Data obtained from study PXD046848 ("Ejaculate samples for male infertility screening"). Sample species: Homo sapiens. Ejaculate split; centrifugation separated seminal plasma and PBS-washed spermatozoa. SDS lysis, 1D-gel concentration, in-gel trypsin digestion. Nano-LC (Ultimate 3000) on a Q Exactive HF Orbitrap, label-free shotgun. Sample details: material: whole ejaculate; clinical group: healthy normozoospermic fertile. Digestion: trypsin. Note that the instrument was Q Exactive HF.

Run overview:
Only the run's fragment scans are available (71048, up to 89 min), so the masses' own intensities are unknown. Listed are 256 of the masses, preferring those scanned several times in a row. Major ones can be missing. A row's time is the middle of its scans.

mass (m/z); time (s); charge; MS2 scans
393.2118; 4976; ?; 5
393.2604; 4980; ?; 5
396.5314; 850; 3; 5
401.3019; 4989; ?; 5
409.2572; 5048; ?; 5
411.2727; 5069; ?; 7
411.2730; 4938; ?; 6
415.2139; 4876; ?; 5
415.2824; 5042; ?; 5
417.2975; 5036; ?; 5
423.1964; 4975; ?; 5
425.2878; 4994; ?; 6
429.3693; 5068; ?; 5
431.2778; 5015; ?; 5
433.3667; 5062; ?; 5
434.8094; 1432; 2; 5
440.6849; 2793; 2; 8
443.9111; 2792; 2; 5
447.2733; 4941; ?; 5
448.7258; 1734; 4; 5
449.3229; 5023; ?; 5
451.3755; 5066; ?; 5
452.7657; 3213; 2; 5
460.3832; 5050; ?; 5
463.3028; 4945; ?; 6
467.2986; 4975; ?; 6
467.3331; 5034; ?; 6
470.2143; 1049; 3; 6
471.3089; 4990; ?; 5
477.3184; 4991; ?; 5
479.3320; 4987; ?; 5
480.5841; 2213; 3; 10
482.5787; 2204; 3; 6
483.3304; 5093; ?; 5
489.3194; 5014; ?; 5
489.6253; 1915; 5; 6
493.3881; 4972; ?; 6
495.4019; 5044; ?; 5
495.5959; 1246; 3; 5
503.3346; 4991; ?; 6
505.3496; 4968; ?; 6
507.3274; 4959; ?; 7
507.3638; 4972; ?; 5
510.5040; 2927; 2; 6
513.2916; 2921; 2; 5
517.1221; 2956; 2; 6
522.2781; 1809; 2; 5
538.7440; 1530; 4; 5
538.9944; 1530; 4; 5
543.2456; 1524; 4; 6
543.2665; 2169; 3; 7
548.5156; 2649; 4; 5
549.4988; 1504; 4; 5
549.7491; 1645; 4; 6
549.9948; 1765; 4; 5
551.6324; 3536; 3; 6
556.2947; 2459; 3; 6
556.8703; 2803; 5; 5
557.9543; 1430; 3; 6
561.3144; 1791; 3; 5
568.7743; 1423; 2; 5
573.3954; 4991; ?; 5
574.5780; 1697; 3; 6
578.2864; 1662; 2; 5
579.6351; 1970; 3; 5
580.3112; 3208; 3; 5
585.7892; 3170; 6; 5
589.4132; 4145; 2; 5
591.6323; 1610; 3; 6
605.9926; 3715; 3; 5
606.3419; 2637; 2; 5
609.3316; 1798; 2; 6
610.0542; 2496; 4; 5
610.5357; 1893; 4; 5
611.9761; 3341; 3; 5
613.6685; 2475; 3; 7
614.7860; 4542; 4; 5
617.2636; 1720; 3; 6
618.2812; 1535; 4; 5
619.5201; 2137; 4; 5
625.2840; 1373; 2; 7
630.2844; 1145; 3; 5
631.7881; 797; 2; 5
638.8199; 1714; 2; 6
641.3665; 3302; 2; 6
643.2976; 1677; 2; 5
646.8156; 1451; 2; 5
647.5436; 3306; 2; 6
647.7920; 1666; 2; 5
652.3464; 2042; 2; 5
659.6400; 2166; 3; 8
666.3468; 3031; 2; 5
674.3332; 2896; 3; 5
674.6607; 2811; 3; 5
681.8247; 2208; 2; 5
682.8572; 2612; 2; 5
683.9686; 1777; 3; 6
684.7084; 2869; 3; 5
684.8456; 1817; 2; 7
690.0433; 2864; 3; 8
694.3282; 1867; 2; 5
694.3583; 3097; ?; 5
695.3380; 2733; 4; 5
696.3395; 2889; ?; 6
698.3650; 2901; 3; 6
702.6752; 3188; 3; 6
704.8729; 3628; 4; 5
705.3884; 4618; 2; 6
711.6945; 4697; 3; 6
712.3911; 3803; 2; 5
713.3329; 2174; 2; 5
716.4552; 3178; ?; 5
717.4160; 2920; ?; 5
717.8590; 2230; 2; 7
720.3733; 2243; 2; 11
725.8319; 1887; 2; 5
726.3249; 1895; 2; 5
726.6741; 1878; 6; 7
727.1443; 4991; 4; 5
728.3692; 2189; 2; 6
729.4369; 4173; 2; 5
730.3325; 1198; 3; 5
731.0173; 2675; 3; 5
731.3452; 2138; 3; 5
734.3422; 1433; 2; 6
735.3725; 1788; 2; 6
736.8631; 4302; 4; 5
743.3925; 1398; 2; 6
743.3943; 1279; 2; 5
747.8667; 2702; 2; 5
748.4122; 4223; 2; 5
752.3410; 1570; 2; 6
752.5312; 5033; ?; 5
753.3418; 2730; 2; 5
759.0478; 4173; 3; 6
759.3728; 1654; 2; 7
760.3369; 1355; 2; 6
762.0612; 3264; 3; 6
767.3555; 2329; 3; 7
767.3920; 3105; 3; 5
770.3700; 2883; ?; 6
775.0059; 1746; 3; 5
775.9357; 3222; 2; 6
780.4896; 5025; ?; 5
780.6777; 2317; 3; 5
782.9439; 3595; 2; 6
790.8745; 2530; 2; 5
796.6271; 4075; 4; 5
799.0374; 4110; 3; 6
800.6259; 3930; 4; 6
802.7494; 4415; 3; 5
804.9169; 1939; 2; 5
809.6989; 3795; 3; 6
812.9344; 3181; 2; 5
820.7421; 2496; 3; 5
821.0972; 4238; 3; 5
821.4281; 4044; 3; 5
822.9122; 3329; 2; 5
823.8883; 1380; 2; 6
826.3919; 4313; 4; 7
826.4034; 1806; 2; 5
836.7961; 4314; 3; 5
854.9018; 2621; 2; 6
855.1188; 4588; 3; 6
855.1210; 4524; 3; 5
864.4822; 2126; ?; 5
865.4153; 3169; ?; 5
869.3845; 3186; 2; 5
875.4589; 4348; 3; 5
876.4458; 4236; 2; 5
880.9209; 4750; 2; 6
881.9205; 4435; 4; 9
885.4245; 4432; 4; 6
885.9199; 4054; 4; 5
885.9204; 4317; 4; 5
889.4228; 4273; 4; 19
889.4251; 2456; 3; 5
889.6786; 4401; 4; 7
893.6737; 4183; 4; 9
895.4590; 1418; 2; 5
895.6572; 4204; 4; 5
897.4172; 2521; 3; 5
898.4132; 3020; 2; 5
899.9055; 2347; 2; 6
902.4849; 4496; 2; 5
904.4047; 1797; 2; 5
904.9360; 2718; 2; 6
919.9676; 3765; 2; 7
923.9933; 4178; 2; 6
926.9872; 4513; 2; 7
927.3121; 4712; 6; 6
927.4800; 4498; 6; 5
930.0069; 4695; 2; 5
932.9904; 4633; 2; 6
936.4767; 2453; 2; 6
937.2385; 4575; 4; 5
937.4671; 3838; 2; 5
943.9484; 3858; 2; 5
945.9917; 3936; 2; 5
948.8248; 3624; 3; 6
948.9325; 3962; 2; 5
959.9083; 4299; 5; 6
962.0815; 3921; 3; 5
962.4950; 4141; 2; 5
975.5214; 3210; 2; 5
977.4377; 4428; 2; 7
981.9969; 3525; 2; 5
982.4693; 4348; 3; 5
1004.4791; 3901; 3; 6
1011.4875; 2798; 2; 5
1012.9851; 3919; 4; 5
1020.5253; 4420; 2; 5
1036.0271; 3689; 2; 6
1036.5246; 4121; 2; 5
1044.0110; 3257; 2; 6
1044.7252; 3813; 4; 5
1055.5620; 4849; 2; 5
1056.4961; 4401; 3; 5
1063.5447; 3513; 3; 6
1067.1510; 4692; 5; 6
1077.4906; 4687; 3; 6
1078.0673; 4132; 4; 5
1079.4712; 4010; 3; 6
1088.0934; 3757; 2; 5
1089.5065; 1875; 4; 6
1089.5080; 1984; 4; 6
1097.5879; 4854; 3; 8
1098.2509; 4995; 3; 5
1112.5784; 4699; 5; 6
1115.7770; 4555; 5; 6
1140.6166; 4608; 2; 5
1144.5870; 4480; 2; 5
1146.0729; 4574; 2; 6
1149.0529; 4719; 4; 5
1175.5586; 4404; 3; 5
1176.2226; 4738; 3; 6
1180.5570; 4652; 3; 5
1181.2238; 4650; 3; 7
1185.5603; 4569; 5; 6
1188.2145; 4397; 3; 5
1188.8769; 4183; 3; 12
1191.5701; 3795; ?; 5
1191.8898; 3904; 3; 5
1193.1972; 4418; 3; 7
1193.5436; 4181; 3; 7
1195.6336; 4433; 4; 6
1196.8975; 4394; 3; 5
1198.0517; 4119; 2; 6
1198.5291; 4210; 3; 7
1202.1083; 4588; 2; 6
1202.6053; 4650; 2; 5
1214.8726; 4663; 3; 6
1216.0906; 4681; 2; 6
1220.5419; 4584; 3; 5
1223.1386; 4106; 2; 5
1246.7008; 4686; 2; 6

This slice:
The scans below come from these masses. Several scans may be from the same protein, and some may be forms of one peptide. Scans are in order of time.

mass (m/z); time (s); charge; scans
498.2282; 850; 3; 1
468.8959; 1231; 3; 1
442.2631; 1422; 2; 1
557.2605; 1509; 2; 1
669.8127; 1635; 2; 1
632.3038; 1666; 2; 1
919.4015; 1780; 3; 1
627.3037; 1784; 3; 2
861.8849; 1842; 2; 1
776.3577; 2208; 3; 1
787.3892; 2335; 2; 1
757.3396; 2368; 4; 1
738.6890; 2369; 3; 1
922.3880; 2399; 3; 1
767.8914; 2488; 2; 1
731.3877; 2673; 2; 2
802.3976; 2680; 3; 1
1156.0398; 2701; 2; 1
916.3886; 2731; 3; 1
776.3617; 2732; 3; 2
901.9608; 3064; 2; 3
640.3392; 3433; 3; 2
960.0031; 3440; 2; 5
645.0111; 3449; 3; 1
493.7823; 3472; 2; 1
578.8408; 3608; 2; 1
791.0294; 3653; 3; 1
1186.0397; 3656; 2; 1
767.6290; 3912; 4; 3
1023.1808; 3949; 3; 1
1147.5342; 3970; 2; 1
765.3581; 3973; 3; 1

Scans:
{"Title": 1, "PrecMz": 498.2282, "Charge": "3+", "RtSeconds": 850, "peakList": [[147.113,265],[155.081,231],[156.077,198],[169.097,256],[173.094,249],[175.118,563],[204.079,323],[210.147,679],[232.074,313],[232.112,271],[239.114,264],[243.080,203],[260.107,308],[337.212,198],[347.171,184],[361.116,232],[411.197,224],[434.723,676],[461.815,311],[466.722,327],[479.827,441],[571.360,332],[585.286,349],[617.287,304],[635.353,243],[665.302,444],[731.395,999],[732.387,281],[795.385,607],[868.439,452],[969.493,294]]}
Matched peaks: 175.12 y1 | 635.35 y5 | 795.39 y6 | 466.72 y7++ | 617.29 y10++ | 260.11 b2 | 868.44 y7-CH4SO | 434.72 y7-CH4SO++ | 969.49 y8-CH4SO | 585.29 y10-CH4SO++ | 232.11 a2 | 361.12 int. C(cam)AE
Best candidate: VC(cam)AETHC(cam)SM(ox)LLR (confidence 0.90)
Source protein: Mucin-6 (MUC6, Q6W4X9)

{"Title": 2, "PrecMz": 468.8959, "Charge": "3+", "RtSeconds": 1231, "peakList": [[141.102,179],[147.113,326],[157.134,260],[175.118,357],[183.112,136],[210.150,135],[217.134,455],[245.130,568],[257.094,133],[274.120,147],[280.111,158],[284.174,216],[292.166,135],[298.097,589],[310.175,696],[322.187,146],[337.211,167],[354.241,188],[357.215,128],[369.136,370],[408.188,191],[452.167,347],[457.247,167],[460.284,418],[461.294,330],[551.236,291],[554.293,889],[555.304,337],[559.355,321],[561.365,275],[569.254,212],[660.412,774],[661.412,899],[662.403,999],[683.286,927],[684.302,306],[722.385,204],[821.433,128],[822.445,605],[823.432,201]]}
Matched peaks: 147.11 y1 | 310.18 y2 | 457.25 y3 | 554.29 y4 | 722.39 y6 | 298.10 b2 | 369.14 b3 | 569.25 b5 | 683.29 b6 | 292.17 y2-H2O | 452.17 b4-H2O | 551.24 b5-H2O | 408.19 int. PFY
Best candidate: C(cam)HATVNPAPFYK (confidence 0.99)
Source protein: Mucin-6 (MUC6, Q6W4X9)

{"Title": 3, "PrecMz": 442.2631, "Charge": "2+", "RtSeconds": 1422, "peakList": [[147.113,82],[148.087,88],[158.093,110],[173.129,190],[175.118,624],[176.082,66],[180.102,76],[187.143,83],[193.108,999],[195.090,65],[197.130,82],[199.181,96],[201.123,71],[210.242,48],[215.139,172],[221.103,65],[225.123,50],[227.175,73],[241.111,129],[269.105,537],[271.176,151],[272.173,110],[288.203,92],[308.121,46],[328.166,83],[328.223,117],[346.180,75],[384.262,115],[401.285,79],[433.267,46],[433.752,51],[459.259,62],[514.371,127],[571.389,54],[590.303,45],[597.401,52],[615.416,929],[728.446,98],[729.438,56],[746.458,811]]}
Matched peaks: 175.12 y1 | 288.20 y2 | 401.29 y3 | 514.37 y4 | 615.42 y5 | 746.46 y6 | 269.11 b2 | 158.09 y1-NH3 | 271.18 y2-NH3 | 384.26 y3-NH3 | 597.40 y5-H2O | 728.45 y6-H2O | 729.44 y6-NH3 | 241.11 a2 | 433.75 precursor-NH3++ | 187.14 int. TI-CO | 199.18 int. IL-CO | 215.14 int. TI | 227.18 int. IL | 328.17 int. MTI-H2O | 328.22 int. TIL | 346.18 int. MTI | 459.26 int. MTIL
Best candidate: HMTILIR (confidence 0.99)
Source protein: Mucin-6 (MUC6, Q6W4X9)

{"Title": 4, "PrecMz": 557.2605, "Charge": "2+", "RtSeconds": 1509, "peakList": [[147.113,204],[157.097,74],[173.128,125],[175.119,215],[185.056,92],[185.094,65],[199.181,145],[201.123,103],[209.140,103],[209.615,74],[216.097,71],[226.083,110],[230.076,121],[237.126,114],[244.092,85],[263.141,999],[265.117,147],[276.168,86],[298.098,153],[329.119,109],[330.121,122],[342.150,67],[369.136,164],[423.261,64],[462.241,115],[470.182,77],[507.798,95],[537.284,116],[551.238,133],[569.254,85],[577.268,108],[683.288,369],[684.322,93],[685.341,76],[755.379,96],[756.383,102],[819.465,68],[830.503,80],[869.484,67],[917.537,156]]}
Relative to scan 2, the neutral mass is about 291.16 Da lighter. Recurring here: scan 2's b2, b3, b5 and b6. Shifted by that mass: that scan's y4 to 263.14 (y2 here).
Matched peaks: 263.14 y2 | 298.10 b2 | 369.14 b3 | 470.18 b4 | 569.25 b5 | 683.29 b6 | 342.15 b6++ | 551.24 b5-H2O
Best candidate: C(cam)HATVNPAPF (confidence 0.99)
Source protein: Mucin-6 (MUC6, Q6W4X9)

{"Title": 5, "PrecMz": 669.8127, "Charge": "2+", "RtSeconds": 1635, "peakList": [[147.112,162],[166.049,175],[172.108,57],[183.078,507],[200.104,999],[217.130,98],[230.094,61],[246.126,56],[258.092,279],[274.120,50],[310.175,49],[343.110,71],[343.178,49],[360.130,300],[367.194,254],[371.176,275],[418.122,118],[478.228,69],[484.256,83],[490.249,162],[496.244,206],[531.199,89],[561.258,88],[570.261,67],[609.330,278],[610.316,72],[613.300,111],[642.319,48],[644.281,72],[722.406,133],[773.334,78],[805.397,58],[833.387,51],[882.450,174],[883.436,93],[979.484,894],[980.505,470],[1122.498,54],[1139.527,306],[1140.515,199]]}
Matched peaks: 147.11 y1 | 310.18 y2 | 367.19 y3 | 496.24 y4 | 609.33 y5 | 722.41 y6 | 882.45 y7 | 979.48 y8 | 490.25 y8++ | 1139.53 y9 | 570.26 y9++ | 200.10 b2 | 360.13 b3 | 478.23 y4-H2O | 1122.50 y9-NH3 | 561.26 y9-H2O++ | 183.08 b2-NH3 | 343.11 b3-NH3 | 172.11 a2 | 230.09 int. C(cam)P-CO | 246.13 int. C(cam)I-CO | 258.09 int. C(cam)P | 274.12 int. C(cam)I | 371.18 int. PC(cam)I | 418.12 int. C(cam)PC(cam) | 484.26 int. PC(cam)IL | 613.30 int. PC(cam)ILE
Best candidate: AQC(cam)PC(cam)ILEGYK (confidence 0.99)
Source protein: Mucin-6 (MUC6, Q6W4X9)

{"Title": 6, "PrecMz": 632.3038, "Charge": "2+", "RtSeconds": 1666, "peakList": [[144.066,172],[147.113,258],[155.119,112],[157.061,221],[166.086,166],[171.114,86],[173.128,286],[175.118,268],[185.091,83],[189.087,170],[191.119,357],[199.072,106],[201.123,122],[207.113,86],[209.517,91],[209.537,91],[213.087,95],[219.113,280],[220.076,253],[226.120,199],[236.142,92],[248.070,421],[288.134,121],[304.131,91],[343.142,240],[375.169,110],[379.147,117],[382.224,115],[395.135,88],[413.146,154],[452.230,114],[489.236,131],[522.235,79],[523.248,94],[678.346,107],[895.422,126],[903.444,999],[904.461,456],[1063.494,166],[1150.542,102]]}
Matched peaks: 166.09 y1 | 522.24 y4 | 678.35 y5 | 903.44 y7 | 452.23 y7++ | 1063.49 y8 | 201.12 b2 | 343.14 b3-H2O | 173.13 a2
Best candidate: LSC(cam)PQRPQMF (confidence 0.99)
Source protein: Mucin-6 (MUC6, Q6W4X9)

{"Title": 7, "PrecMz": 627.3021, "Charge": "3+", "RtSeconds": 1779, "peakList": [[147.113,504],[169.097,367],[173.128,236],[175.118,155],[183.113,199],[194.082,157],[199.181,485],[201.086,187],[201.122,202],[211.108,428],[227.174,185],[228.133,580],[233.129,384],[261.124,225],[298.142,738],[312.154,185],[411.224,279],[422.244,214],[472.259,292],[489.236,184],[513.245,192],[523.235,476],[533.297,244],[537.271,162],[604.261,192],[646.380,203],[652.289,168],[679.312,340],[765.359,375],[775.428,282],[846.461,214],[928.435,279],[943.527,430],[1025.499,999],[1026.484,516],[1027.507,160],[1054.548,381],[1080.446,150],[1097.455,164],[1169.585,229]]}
Matched peaks: 175.12 y1 | 523.24 y4 | 679.31 y6 | 1097.46 y10 | 227.17 b2 | 199.18 a2
Best candidate: ILTENVIC(cam)GNSGVTC(cam)SR (confidence 0.90)
Source protein: Mucin-6 (MUC6, Q6W4X9)

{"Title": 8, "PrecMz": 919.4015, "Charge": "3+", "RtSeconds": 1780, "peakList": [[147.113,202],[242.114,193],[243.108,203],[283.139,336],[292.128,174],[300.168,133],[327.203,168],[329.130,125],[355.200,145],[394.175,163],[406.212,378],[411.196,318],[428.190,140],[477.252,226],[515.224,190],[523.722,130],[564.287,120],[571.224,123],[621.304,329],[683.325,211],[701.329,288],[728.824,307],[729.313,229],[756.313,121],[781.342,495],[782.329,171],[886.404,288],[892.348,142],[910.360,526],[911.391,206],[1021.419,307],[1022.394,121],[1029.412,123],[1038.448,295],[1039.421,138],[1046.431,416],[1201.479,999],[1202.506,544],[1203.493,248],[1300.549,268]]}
Matched peaks: 147.11 y1 | 406.21 y3 | 477.25 y4 | 564.29 y5 | 621.30 y6 | 781.34 y7 | 910.36 y8 | 1038.45 y9 | 1201.48 y10 | 1300.55 y11 | 242.11 b3 | 355.20 b4 | 515.22 b5 | 701.33 b7 | 886.40 b9 | 1046.43 b10 | 892.35 y8-H2O | 1021.42 y9-NH3 | 683.33 b7-H2O | 1029.41 b10-NH3 | 327.20 a4 | 243.11 int. NQ | 283.14 int. PAN | 292.13 int. YQ | 329.13 int. C(cam)PA | 411.20 int. PANQ
Best candidate: SPGLC(cam)SVGQC(cam)PANQVYQEC(cam)GSAC(cam)VK (confidence 0.99)
Source protein: Mucin-6 (MUC6, Q6W4X9)

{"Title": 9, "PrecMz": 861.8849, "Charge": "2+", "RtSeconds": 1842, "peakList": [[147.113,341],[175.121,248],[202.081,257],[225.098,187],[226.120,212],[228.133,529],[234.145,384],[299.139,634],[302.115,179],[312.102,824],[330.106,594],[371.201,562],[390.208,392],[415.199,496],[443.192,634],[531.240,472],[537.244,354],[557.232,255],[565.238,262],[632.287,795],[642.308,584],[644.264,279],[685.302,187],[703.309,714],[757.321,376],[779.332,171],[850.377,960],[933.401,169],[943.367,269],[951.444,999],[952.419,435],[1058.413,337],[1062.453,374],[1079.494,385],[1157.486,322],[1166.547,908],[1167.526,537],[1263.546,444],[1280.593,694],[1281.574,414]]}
Matched peaks: 147.11 y1 | 234.15 y2 | 371.20 y3 | 531.24 y4 | 632.29 y5 | 703.31 y6 | 850.38 y7 | 951.44 y8 | 1079.49 y9 | 1166.55 y10 | 1280.59 y11 | 330.11 b3 | 443.19 b4 | 557.23 b5 | 644.26 b6 | 685.30 y6-H2O | 1062.45 y9-NH3 | 1263.55 y11-NH3 | 312.10 b3-H2O | 302.12 a3 | 415.20 a4 | 202.08 int. NS | 225.10 int. HS | 228.13 int. IN
Best candidate: C(pyrocam)SVINSQTFATC(cam)HSK (confidence 0.70)
Source protein: Mucin-6 (MUC6, Q6W4X9), if the peptide is right

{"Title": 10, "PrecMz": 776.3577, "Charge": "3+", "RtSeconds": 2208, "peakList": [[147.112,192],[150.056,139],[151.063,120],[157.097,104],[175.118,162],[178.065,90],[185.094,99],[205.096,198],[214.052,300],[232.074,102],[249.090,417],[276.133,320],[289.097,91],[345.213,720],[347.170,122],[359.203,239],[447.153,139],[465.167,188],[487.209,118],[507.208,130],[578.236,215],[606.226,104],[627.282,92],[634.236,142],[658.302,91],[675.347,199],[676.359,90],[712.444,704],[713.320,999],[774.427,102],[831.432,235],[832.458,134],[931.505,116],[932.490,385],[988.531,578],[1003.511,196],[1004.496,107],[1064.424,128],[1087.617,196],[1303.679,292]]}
Matched peaks: 147.11 y1 | 345.21 y3 | 675.35 y6 | 831.43 y8 | 932.49 y9 | 1003.51 y10 | 205.10 b2 | 276.13 b3 | 347.17 b4 | 578.24 b6 | 1064.42 b10
Best candidate: FGAAC(cam)APTC(cam)QM(ox)LATGVAC(cam)VPTK (confidence 0.99)
Source protein: Mucin-6 (MUC6, Q6W4X9)

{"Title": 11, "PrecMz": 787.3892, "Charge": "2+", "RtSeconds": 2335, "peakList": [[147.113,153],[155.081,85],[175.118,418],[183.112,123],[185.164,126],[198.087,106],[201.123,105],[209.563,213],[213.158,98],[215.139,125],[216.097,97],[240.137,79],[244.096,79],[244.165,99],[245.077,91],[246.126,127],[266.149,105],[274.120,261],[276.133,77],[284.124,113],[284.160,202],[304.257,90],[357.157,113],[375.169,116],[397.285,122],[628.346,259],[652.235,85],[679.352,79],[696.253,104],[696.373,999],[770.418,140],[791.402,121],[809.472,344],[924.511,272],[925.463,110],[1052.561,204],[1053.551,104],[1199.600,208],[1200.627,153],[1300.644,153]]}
Matched peaks: 175.12 y1 | 696.37 y6 | 809.47 y7 | 1052.56 y9 | 1199.60 y10 | 1300.64 y11 | 274.12 b2 | 375.17 b3 | 679.35 y6-NH3 | 357.16 b3-H2O | 246.13 a2 | 276.13 int. FQ
Best candidate: IC(cam)TFQDIPSTHVR (confidence 0.99)
Source protein: Mucin-6 (MUC6, Q6W4X9)

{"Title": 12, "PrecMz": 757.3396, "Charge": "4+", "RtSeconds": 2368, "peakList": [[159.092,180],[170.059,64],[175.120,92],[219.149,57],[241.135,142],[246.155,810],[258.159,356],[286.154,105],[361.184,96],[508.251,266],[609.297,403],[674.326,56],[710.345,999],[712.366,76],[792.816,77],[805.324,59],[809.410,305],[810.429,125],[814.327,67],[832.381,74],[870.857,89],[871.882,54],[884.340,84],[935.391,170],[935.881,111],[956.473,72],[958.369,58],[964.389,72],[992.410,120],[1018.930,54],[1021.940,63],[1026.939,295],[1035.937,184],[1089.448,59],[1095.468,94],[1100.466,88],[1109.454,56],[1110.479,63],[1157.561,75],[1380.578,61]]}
Matched peaks: 175.12 y1 | 246.16 y2 | 361.18 y3 | 508.25 y4 | 609.30 y5 | 710.35 y6 | 809.41 y7 | 956.47 y8 | 1157.56 y11 | 286.15 b2 | 832.38 b6 | 1089.45 b8 | 1380.58 b11 | 814.33 b13++ | 870.86 b14++ | 935.39 b15++ | 992.41 b17++ | 1035.94 b18++ | 1109.45 b19++ | 805.32 b13-H2O++ | 1026.94 b18-H2O++ | 1100.47 b19-H2O++ | 258.16 a2 | 159.09 W immonium
Best candidate: WVC(cam)TERPC(cam)PGHC(cam)SLEGGSFVTTFDAR (confidence 0.99)
Source protein: Mucin-6 (MUC6, Q6W4X9)

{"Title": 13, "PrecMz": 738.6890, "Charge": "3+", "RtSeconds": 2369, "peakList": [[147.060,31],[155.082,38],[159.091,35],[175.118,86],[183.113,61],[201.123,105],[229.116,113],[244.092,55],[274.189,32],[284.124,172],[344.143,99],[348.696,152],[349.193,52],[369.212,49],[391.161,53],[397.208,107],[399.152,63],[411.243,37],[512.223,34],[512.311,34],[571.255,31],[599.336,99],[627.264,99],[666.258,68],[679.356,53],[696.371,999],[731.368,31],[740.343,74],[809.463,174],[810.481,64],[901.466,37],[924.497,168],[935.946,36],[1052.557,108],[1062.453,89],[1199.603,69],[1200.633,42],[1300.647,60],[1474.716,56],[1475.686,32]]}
Relative to scan 11, the neutral mass is about 640.28 Da heavier. Shared peaks include that scan's y1, y6, y7, y9, y10 and y11.
Matched peaks: 175.12 y1 | 274.19 y2 | 411.24 y3 | 599.34 y5 | 696.37 y6 | 348.70 y6++ | 809.46 y7 | 924.50 y8 | 1052.56 y9 | 1199.60 y10 | 1300.65 y11 | 1474.72 y12 | 935.95 y16++ | 229.12 b2 | 344.14 b3 | 627.26 b6 | 740.34 b7 | 679.36 y6-NH3 | 201.12 a2 | 155.08 int. PG | 244.09 int. QD | 284.12 int. PGE | 391.16 int. FQD | 397.21 int. PGEI | 399.15 int. DPGE | 571.26 int. PGEIC(pam)
Best candidate: LDDPGEIC(pam)TFQDIPSTHVR (confidence 0.90)
Source protein: Mucin-6 (MUC6, Q6W4X9)

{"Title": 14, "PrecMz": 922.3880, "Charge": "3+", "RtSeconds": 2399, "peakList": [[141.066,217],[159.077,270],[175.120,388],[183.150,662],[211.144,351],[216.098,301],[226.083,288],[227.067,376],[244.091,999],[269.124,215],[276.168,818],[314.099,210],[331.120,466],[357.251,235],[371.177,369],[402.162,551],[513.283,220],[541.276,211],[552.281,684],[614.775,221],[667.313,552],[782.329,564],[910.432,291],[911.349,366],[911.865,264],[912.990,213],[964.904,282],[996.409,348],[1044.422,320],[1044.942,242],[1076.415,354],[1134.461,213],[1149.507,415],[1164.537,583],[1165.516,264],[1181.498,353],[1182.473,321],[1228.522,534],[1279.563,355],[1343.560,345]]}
Matched peaks: 175.12 y1 | 276.17 y2 | 552.28 y4 | 667.31 y5 | 782.33 y6 | 910.43 y7 | 1228.52 y10 | 614.78 y10++ | 1343.56 y11 | 911.35 y15++ | 996.41 y17++ | 1076.42 y18++ | 1181.50 y20++ | 159.08 b2 | 402.16 b4 | 1164.54 y10-CH4SO | 1279.56 y11-CH4SO | 1149.51 y20-CH4SO++ | 141.07 b2-H2O | 269.12 b3-H2O | 183.15 int. PL-CO | 211.14 int. PL | 216.10 int. SQ | 244.09 int. QD | 371.18 int. PLC(cam)
Best candidate: ASQDPLC(cam)GLC(cam)GNFN(deam)GNM(ox)KDDFETR with an M+2 precursor (confidence 0.90)
Source protein: Mucin-6 (MUC6, Q6W4X9)

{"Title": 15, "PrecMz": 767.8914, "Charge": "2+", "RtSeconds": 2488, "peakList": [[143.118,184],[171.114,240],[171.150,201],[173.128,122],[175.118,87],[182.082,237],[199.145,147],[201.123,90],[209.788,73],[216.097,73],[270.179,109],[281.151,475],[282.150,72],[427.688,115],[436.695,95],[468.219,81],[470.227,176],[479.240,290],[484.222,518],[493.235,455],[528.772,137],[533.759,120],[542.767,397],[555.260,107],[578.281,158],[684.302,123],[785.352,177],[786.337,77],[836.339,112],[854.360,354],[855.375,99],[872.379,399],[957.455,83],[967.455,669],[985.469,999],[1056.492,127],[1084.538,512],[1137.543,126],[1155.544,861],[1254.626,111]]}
Matched peaks: 182.08 y1 | 281.15 y2 | 468.22 b5 | 555.26 b6 | 684.30 b7 | 785.35 b8 | 872.38 b9 | 436.70 b9++ | 985.47 b10 | 493.24 b10++ | 1084.54 b11 | 542.77 b11++ | 1155.54 b12 | 578.28 b12++ | 1254.63 b13 | 854.36 b9-H2O | 427.69 b9-H2O++ | 967.46 b10-H2O | 484.22 b10-H2O++ | 533.76 b11-H2O++ | 1137.54 b12-H2O | 143.12 int. VA-CO | 171.11 int. VA | 171.15 int. VV-CO | 173.13 int. SL-CO | 199.15 int. VV | 201.12 int. SL
Best candidate: SGVSHSETSLVAVVY (confidence 0.99)
Source protein: Mucin-6 (MUC6, Q6W4X9)

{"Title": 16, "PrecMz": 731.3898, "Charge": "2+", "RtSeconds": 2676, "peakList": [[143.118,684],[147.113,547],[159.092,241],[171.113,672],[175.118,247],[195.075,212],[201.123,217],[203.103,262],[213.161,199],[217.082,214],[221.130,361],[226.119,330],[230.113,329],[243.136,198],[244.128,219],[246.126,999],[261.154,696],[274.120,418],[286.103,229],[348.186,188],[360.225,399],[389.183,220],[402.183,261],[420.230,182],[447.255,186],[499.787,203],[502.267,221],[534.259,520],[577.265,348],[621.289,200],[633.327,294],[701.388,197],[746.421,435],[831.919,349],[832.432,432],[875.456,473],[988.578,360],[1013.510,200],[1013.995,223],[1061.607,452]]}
Matched peaks: 147.11 y1 | 420.23 y3 | 534.26 y4 | 633.33 y5 | 746.42 y6 | 875.46 y7 | 171.11 b2 | 143.12 a2 | 159.09 W immonium
Best candidate: VASSELELVNSWK (confidence 0.90)
Source protein: Mucin-6 (MUC6, Q6W4X9)

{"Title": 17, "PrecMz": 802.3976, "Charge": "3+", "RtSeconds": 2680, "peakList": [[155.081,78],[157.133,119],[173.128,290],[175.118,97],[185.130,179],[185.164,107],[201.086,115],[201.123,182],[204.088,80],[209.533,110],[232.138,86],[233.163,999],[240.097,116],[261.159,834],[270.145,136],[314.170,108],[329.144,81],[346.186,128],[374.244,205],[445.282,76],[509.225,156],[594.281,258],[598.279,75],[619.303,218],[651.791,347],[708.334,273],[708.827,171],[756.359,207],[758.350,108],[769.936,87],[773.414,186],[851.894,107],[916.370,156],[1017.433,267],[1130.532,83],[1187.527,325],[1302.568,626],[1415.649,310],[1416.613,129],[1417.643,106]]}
Matched peaks: 175.12 y1 | 232.14 y2 | 346.19 y3 | 619.30 y5 | 756.36 y6 | 916.37 y7 | 1017.43 y8 | 509.23 y8++ | 1130.53 y9 | 1187.53 y10 | 594.28 y10++ | 1302.57 y11 | 651.79 y11++ | 1415.65 y12 | 708.33 y12++ | 851.89 y15++ | 261.16 b2 | 374.24 b3 | 445.28 b4 | 233.16 a2 | 157.13 int. LA-CO | 173.13 int. TV-CO | 185.13 int. LA | 201.09 int. AE | 201.12 int. TV | 314.17 int. LAE | 329.14 int. AEQ
Best candidate: FILAEQSTVIN(deam)GITC(cam)HC(cam)INGR with an M+1 precursor (confidence 0.90)
Source protein: Mucin-6 (MUC6, Q6W4X9)

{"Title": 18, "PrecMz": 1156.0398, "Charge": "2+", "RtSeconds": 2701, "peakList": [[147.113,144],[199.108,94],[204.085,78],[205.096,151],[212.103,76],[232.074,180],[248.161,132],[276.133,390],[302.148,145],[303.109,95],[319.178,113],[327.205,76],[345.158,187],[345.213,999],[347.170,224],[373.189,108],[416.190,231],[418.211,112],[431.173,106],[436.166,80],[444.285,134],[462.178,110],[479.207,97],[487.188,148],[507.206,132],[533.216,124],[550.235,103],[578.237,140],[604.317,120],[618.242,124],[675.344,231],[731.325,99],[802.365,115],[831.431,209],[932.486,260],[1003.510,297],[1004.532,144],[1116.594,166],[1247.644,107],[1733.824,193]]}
Compared with scan 10, this peptide measures about 15.99 Da lighter. Recurring here: that scan's b4, b6, y1, y3, y6, y8, y9 and y10.
Matched peaks: 147.11 y1 | 248.16 y2 | 345.21 y3 | 444.29 y4 | 604.32 y5 | 675.34 y6 | 831.43 y8 | 932.49 y9 | 1003.51 y10 | 1116.59 y11 | 1247.64 y12 | 1733.82 y16 | 205.10 b2 | 276.13 b3 | 347.17 b4 | 507.21 b5 | 578.24 b6 | 327.21 y3-H2O | 479.21 a5 | 199.11 int. PT | 232.07 int. AC(cam) | 303.11 int. AAC(cam) | 373.19 int. QML | 533.22 int. C(cam)QML
Best candidate: FGAAC(cam)APTC(cam)QMLATGVAC(cam)VPTK (confidence 0.99)
Source protein: Mucin-6 (MUC6, Q6W4X9)

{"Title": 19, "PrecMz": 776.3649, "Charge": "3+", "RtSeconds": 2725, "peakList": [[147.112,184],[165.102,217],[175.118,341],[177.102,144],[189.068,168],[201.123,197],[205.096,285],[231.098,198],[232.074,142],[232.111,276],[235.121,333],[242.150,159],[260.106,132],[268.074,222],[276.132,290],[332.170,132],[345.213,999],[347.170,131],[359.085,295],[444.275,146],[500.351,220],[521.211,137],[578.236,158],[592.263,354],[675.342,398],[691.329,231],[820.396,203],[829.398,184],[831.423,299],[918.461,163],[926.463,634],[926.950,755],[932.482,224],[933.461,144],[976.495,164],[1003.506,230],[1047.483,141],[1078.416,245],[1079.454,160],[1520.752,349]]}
Same precursor as scan 10, but 9 min later. Shared peaks include that scan's b3, b4, b6, y1, y3, y6, y9 and y10.
Matched peaks: 147.11 y1 | 345.21 y3 | 444.28 y4 | 675.34 y6 | 932.48 y9 | 1003.51 y10 | 205.10 b2 | 276.13 b3 | 347.17 b4 | 578.24 b6 | 177.10 a2
Best candidate: FGAAC(cam)APTC(cam)QM(ox)LATGVAC(cam)VPTK (confidence 0.90)
Source protein: Mucin-6 (MUC6, Q6W4X9)

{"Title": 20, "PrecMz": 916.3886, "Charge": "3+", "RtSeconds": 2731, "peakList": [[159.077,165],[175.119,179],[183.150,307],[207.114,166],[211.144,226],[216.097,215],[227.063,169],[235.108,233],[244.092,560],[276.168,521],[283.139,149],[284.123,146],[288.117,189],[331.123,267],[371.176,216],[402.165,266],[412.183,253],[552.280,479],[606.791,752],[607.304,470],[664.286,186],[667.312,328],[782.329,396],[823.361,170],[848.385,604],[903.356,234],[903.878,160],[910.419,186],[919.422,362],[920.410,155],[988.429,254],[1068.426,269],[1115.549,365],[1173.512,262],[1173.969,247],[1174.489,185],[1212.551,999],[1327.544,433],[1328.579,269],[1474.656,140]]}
Matched peaks: 175.12 y1 | 276.17 y2 | 552.28 y4 | 667.31 y5 | 782.33 y6 | 910.42 y7 | 1212.55 y10 | 1327.54 y11 | 664.29 y11++ | 1474.66 y12 | 823.36 y14++ | 903.36 y15++ | 988.43 y17++ | 1068.43 y18++ | 1173.51 y20++ | 159.08 b2 | 402.17 b4 | 183.15 int. PL-CO | 211.14 int. PL | 216.10 int. SQ | 244.09 int. QD | 371.18 int. PLC(cam)
Best candidate: ASQDPLC(cam)GLC(cam)GNFN(deam)GNMKDDFETR (confidence 0.98)
Source protein: Mucin-6 (MUC6, Q6W4X9)

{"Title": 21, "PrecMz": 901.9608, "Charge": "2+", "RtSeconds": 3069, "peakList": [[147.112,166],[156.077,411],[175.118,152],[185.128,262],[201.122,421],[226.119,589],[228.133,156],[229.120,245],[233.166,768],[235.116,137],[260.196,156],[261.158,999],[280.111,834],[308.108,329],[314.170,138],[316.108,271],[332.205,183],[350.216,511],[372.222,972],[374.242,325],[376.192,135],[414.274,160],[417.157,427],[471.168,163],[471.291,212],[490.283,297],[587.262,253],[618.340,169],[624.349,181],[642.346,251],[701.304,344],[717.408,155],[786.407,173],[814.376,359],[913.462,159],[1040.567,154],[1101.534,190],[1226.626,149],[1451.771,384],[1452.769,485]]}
Matched peaks: 156.08 y1 | 316.11 y2 | 417.16 y3 | 587.26 y5 | 701.30 y6 | 814.38 y7 | 913.46 y8 | 1101.53 y10 | 261.16 b2 | 374.24 b3 | 233.17 a2 | 314.17 int. LAE
Best candidate: FILAEQSTVINGITC(cam)H (confidence 0.99)
Source protein: Mucin-6 (MUC6, Q6W4X9)

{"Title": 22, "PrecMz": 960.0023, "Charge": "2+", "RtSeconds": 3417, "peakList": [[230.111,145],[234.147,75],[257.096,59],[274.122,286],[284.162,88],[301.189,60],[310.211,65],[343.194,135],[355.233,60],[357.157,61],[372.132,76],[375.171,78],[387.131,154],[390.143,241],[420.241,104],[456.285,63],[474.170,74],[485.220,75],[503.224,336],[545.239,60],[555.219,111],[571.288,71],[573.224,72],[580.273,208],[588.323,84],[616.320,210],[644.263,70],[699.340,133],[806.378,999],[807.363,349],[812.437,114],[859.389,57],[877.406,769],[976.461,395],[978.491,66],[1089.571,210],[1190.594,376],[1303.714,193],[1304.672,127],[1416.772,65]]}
Matched peaks: 234.15 y2 | 420.24 y4 | 580.27 y5 | 806.38 y7 | 877.41 y8 | 976.46 y9 | 1089.57 y10 | 1190.59 y11 | 1303.71 y12 | 1416.77 y13 | 274.12 b2 | 375.17 b3 | 503.22 b4 | 616.32 b5 | 859.39 y8-H2O | 357.16 b3-H2O | 485.22 b4-H2O | 812.44 b7-H2O | 230.11 int. TQ | 355.23 int. QLL | 372.13 int. C(cam)TQ-H2O | 387.13 int. PEC(cam) | 390.14 int. C(cam)TQ | 456.29 int. TQLL
Best candidate: IC(cam)TQLLTLVAPEC(cam)SVSK (confidence 0.99)
Source protein: Mucin-6 (MUC6, Q6W4X9)

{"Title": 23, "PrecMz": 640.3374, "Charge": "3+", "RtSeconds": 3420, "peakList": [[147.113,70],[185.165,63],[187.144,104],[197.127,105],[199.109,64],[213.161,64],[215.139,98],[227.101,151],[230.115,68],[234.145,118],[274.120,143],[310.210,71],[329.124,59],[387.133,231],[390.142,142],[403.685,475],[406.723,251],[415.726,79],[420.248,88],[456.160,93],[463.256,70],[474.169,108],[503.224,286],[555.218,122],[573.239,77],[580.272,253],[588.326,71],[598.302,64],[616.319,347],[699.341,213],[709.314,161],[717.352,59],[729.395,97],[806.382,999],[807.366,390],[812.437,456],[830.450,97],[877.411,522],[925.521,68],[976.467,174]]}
The same neutral mass as scan 22, in a different charge state and at about the same time. Recurring here: scan 22's b4, b5, y2, y4, y5, y7, y8 and y9.
Matched peaks: 147.11 y1 | 234.15 y2 | 420.25 y4 | 580.27 y5 | 709.31 y6 | 806.38 y7 | 403.69 y7++ | 877.41 y8 | 976.47 y9 | 274.12 b2 | 503.22 b4 | 616.32 b5 | 729.40 b6 | 830.45 b7 | 598.30 b5-H2O | 812.44 b7-H2O | 925.52 b8-H2O | 185.17 int. LV-CO | 187.14 int. LT-CO | 197.13 int. LT-H2O | 199.11 int. PE-CO | 213.16 int. LV | 215.14 int. LT | 227.10 int. PE | 230.12 int. TQ | 387.13 int. PEC(cam) | 390.14 int. C(cam)TQ
Best candidate: IC(cam)TQLLTLVAPEC(cam)SVSK (confidence 0.99)
Source protein: Mucin-6 (MUC6, Q6W4X9)

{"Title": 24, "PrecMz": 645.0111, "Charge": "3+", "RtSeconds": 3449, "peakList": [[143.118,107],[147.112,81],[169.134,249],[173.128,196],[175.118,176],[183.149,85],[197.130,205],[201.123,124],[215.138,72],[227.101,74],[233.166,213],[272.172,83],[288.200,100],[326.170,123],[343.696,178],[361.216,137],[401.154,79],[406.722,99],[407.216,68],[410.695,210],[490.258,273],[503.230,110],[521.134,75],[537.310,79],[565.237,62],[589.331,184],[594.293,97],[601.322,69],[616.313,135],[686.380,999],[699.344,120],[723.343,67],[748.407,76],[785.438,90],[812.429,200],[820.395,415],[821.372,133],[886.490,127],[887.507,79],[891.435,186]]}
Matched peaks: 147.11 y1 | 594.29 y5 | 723.34 y6 | 820.40 y7 | 410.70 y7++ | 891.44 y8 | 503.23 b4 | 616.31 b5 | 812.43 b7-H2O
Best candidate: IC(cam)TQLLTLVAPEC(pam)SVSK (confidence 0.35)
Source protein: Mucin-6 (MUC6, Q6W4X9), if the peptide is right

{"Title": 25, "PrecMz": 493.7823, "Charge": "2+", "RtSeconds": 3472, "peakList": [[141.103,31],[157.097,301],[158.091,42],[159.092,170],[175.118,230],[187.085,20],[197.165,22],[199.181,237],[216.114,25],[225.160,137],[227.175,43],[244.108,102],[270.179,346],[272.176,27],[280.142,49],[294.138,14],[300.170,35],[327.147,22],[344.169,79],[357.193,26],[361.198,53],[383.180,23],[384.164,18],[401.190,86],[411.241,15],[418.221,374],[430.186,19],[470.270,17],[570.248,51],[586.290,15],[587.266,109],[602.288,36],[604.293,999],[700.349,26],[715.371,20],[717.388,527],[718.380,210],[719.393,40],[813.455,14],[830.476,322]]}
Matched peaks: 175.12 y1 | 361.20 y2 | 418.22 y3 | 604.29 y4 | 717.39 y5 | 830.48 y6 | 157.10 b2 | 270.18 b3 | 158.09 y1-NH3 | 344.17 y2-NH3 | 401.19 y3-NH3 | 586.29 y4-H2O | 587.27 y4-NH3 | 294.14 y4-NH3++ | 700.35 y5-NH3 | 813.46 y6-NH3 | 199.18 int. LL-CO | 216.11 int. WG-CO | 227.18 int. LL | 244.11 int. WG | 272.18 int. LW-CO | 300.17 int. LW | 357.19 int. LWG | 430.19 int. WGW | 159.09 W immonium
Best candidate: GVLLWGWR (confidence 0.99)
Source protein: Mucin-6 (MUC6, Q6W4X9)

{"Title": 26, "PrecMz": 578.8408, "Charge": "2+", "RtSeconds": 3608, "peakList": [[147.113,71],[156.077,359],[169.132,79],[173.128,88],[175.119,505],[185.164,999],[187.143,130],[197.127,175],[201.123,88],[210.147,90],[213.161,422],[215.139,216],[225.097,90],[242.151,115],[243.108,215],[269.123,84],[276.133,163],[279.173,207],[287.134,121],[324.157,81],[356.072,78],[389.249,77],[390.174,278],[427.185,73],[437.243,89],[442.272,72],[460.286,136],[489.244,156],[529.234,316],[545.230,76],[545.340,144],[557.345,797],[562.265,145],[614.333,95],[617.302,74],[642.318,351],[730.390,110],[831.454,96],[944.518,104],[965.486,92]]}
Matched peaks: 156.08 y1 | 243.11 y2 | 390.17 y3 | 489.24 y4 | 617.30 y5 | 730.39 y6 | 944.52 y8 | 213.16 b2 | 225.10 y2-H2O | 185.16 a2
Best candidate: LVLTLQVFSH (confidence 0.99)
Source protein: Mucin-6 (MUC6, Q6W4X9)

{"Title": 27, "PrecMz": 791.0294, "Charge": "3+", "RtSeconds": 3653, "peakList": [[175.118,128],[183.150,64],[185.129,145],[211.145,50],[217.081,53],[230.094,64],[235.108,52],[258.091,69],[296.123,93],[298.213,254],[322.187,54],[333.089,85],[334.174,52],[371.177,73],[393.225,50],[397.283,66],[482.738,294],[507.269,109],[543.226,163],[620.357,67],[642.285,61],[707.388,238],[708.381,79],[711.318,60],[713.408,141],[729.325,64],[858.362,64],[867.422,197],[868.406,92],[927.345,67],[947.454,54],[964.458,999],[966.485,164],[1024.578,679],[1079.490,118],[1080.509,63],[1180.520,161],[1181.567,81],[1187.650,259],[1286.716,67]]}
Matched peaks: 175.12 y1 | 322.19 y2 | 393.23 y3 | 507.27 y4 | 620.36 y5 | 707.39 y6 | 867.42 y7 | 964.46 y8 | 482.74 y8++ | 1079.49 y9 | 1180.52 y10 | 217.08 b2 | 858.36 b8 | 947.45 y8-NH3 | 296.12 b3-H2O | 183.15 int. PL-CO | 211.15 int. PL | 230.09 int. PC(cam)-CO | 235.11 int. SF | 258.09 int. PC(cam) | 333.09 int. C(cam)GD | 334.17 int. VSF | 371.18 int. PLC(cam) | 543.23 int. PLC(cam)GD
Best candidate: ESPLC(cam)GDVSFVTDPC(cam)SLNAFR (confidence 0.99)
Source protein: Mucin-6 (MUC6, Q6W4X9)

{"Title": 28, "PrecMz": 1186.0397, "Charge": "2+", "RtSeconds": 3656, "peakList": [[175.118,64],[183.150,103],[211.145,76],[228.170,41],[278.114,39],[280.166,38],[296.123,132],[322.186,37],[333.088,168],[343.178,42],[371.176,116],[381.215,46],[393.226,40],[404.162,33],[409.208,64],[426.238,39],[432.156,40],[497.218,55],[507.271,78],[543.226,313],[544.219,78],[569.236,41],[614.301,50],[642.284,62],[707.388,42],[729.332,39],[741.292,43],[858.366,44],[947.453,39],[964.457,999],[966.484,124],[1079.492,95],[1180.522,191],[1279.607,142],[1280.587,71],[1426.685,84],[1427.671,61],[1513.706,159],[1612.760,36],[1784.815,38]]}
Same neutral mass as scan 27, in a different charge state and at about the same time. Shared peaks include scan 27's y1, y2, y3, y4, y6, y8, y9 and y10.
Matched peaks: 175.12 y1 | 322.19 y2 | 393.23 y3 | 507.27 y4 | 707.39 y6 | 964.46 y8 | 1079.49 y9 | 1180.52 y10 | 1279.61 y11 | 1426.69 y12 | 1513.71 y13 | 1612.76 y14 | 1784.82 y16 | 858.37 b8 | 947.45 y8-NH3 | 296.12 b3-H2O | 409.21 b4-H2O | 569.24 b5-H2O | 741.29 b7-H2O | 183.15 int. PL-CO | 211.15 int. PL | 333.09 int. C(cam)GD | 371.18 int. PLC(cam) | 432.16 int. C(cam)GDV
Best candidate: ESPLC(cam)GDVSFVTDPC(cam)SLNAFR (confidence 0.99)
Source protein: Mucin-6 (MUC6, Q6W4X9)

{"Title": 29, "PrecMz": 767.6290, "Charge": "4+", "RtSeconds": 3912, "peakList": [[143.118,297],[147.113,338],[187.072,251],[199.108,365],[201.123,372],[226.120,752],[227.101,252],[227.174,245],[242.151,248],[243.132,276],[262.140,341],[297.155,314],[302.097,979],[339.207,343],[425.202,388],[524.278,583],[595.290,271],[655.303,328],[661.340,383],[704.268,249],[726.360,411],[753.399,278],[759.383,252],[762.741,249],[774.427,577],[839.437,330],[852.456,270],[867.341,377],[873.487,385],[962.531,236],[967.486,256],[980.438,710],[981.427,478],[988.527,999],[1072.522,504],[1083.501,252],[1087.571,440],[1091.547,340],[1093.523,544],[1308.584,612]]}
Matched peaks: 147.11 y1 | 262.14 y2 | 425.20 y3 | 524.28 y4 | 726.36 y6 | 839.44 y7 | 967.49 y9 | 704.27 b6 | 867.34 b7 | 980.44 b8 | 1093.52 b9 | 242.15 int. GAL | 302.10 int. EDG
Best candidate: FHGTC(cam)TYILLQSPQLPEDGALMAVYDK (confidence 0.90)
Source protein: Mucin-6 (MUC6, Q6W4X9)

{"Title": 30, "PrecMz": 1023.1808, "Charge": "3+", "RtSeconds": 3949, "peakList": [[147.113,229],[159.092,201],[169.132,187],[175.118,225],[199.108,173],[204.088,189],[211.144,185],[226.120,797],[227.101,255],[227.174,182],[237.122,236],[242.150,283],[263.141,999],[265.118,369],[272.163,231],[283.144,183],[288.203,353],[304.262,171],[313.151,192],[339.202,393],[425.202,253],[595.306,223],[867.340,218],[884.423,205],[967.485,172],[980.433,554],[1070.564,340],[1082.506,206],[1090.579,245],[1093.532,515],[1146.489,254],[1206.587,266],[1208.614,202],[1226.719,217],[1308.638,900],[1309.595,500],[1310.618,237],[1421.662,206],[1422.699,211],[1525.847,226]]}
Same neutral mass as scan 29, at another charge. Shared peaks include scan 29's b7, b8, b9, y1, y3 and y9.
Matched peaks: 147.11 y1 | 425.20 y3 | 595.31 y5 | 967.49 y9 | 1082.51 y10 | 1308.64 y12 | 867.34 b7 | 980.43 b8 | 1093.53 b9 | 1206.59 b10 | 1421.66 b12 | 242.15 int. GAL | 313.15 int. QSP | 339.20 int. PQL
Best candidate: FHGTC(cam)TYILLQSPQLPEDGALMAVYDK (confidence 0.90)
Source protein: Mucin-6 (MUC6, Q6W4X9)

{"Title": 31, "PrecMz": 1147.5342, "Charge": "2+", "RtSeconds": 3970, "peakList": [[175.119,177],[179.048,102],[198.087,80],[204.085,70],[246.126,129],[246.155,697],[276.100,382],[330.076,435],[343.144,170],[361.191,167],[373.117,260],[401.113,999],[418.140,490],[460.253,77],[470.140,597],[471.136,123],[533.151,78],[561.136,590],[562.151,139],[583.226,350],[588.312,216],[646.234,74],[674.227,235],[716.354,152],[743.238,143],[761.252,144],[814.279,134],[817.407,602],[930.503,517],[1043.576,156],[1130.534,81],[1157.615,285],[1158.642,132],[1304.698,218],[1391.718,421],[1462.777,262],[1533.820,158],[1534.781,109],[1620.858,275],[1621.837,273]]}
Matched peaks: 175.12 y1 | 246.16 y2 | 460.25 y4 | 588.31 y5 | 716.35 y6 | 817.41 y7 | 930.50 y8 | 1043.58 y9 | 1157.62 y10 | 1304.70 y11 | 1391.72 y12 | 1462.78 y13 | 1533.82 y14 | 1620.86 y15 | 330.08 b3 | 401.11 b4 | 561.14 b5 | 674.23 b6 | 761.25 b7 | 743.24 b7-H2O | 814.28 b8-H2O | 373.12 a4 | 533.15 a5 | 646.23 a6 | 418.14 int. EGAC(cam)
Best candidate: C(pyrocam)EGAC(cam)ISAASFNIITQQVDAR (confidence 0.70)
Source protein: Mucin-6 (MUC6, Q6W4X9), if the peptide is right

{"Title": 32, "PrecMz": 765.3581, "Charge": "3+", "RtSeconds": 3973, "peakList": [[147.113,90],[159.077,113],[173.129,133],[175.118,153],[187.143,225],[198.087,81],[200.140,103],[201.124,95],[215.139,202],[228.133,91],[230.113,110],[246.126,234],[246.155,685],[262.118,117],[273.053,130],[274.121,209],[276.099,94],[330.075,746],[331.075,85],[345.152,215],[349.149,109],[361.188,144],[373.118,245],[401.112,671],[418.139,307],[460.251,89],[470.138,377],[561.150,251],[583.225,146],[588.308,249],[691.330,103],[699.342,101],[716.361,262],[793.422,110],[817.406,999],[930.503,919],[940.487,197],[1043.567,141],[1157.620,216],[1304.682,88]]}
Matched peaks: 175.12 y1 | 246.16 y2 | 361.19 y3 | 460.25 y4 | 588.31 y5 | 716.36 y6 | 817.41 y7 | 930.50 y8 | 1043.57 y9 | 1157.62 y10 | 1304.68 y11 | 273.05 b2 | 330.08 b3 | 401.11 b4 | 561.15 b5 | 699.34 y6-NH3 | 373.12 a4 | 159.08 int. SA | 173.13 int. IS-CO | 187.14 int. IT-CO | 200.14 int. NI-CO | 201.12 int. IS | 215.14 int. IT | 228.13 int. NI | 230.11 int. TQ | 246.13 int. C(cam)I-CO | 262.12 int. FN | 274.12 int. C(cam)I | 349.15 int. SFN | 418.14 int. EGAC(cam)
Best candidate: C(pyrocam)EGAC(cam)ISAASFNIITQQVDAR (confidence 0.75)
Source protein: Mucin-6 (MUC6, Q6W4X9), if the peptide is right

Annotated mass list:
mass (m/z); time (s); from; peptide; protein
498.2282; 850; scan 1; VC(cam)AETHC(cam)SM(ox)LLR; MUC6
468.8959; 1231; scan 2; C(cam)HATVNPAPFYK; MUC6
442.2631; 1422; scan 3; HMTILIR; MUC6
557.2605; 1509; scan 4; C(cam)HATVNPAPF; MUC6
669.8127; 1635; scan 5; AQC(cam)PC(cam)ILEGYK; MUC6
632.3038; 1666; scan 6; LSC(cam)PQRPQMF; MUC6
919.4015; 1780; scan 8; SPGLC(cam)SVGQC(cam)PANQVYQEC(cam)GSAC(cam)VK; MUC6
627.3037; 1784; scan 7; ILTENVIC(cam)GNSGVTC(cam)SR; MUC6
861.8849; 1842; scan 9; C(pyrocam)SVINSQTFATC(cam)HSK (uncertain); MUC6, if the peptide is right
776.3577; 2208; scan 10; FGAAC(cam)APTC(cam)QM(ox)LATGVAC(cam)VPTK; MUC6
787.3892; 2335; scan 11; IC(cam)TFQDIPSTHVR; MUC6
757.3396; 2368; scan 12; WVC(cam)TERPC(cam)PGHC(cam)SLEGGSFVTTFDAR; MUC6
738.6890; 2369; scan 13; LDDPGEIC(pam)TFQDIPSTHVR; MUC6
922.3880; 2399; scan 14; ASQDPLC(cam)GLC(cam)GNFN(deam)GNM(ox)KDDFETR with an M+2 precursor; MUC6
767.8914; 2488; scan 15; SGVSHSETSLVAVVY; MUC6
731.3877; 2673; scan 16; VASSELELVNSWK; MUC6
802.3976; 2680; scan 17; FILAEQSTVIN(deam)GITC(cam)HC(cam)INGR with an M+1 precursor; MUC6
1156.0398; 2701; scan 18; FGAAC(cam)APTC(cam)QMLATGVAC(cam)VPTK; MUC6
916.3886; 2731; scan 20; ASQDPLC(cam)GLC(cam)GNFN(deam)GNMKDDFETR; MUC6
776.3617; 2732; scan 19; FGAAC(cam)APTC(cam)QM(ox)LATGVAC(cam)VPTK; MUC6
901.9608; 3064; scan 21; FILAEQSTVINGITC(cam)H; MUC6
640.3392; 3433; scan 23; IC(cam)TQLLTLVAPEC(cam)SVSK; MUC6
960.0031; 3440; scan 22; IC(cam)TQLLTLVAPEC(cam)SVSK; MUC6
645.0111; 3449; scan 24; IC(cam)TQLLTLVAPEC(pam)SVSK (only a guess); MUC6, if the peptide is right
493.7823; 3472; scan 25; GVLLWGWR; MUC6
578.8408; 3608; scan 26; LVLTLQVFSH; MUC6
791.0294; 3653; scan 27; ESPLC(cam)GDVSFVTDPC(cam)SLNAFR; MUC6
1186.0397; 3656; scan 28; ESPLC(cam)GDVSFVTDPC(cam)SLNAFR; MUC6
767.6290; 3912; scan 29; FHGTC(cam)TYILLQSPQLPEDGALMAVYDK; MUC6
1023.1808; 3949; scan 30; FHGTC(cam)TYILLQSPQLPEDGALMAVYDK; MUC6
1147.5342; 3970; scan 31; C(pyrocam)EGAC(cam)ISAASFNIITQQVDAR (uncertain); MUC6, if the peptide is right
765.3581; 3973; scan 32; C(pyrocam)EGAC(cam)ISAASFNIITQQVDAR (uncertain); MUC6, if the peptide is right

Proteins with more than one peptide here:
- Scans 1, 2, 3, 4, 5, 6, 7, 8, 10, 11, 12, 13, 14, 15, 16, 17, 18, 19, 20, 21, 22, 23, 25, 26, 27, 28, 29 and 30: 22 peptides of Mucin-6 (MUC6, Q6W4X9). These scans cover residues 206-224, 231-247, 293-317, 386-411, 415-456, 586-597, 605-616, 647-654, 719-760, 781-802, 910-926, 983-989, 993-1016, 1020-1053 and 2420-2429 of its 2439 residues. Scans 9, 24, 31 and 32 may belong here too.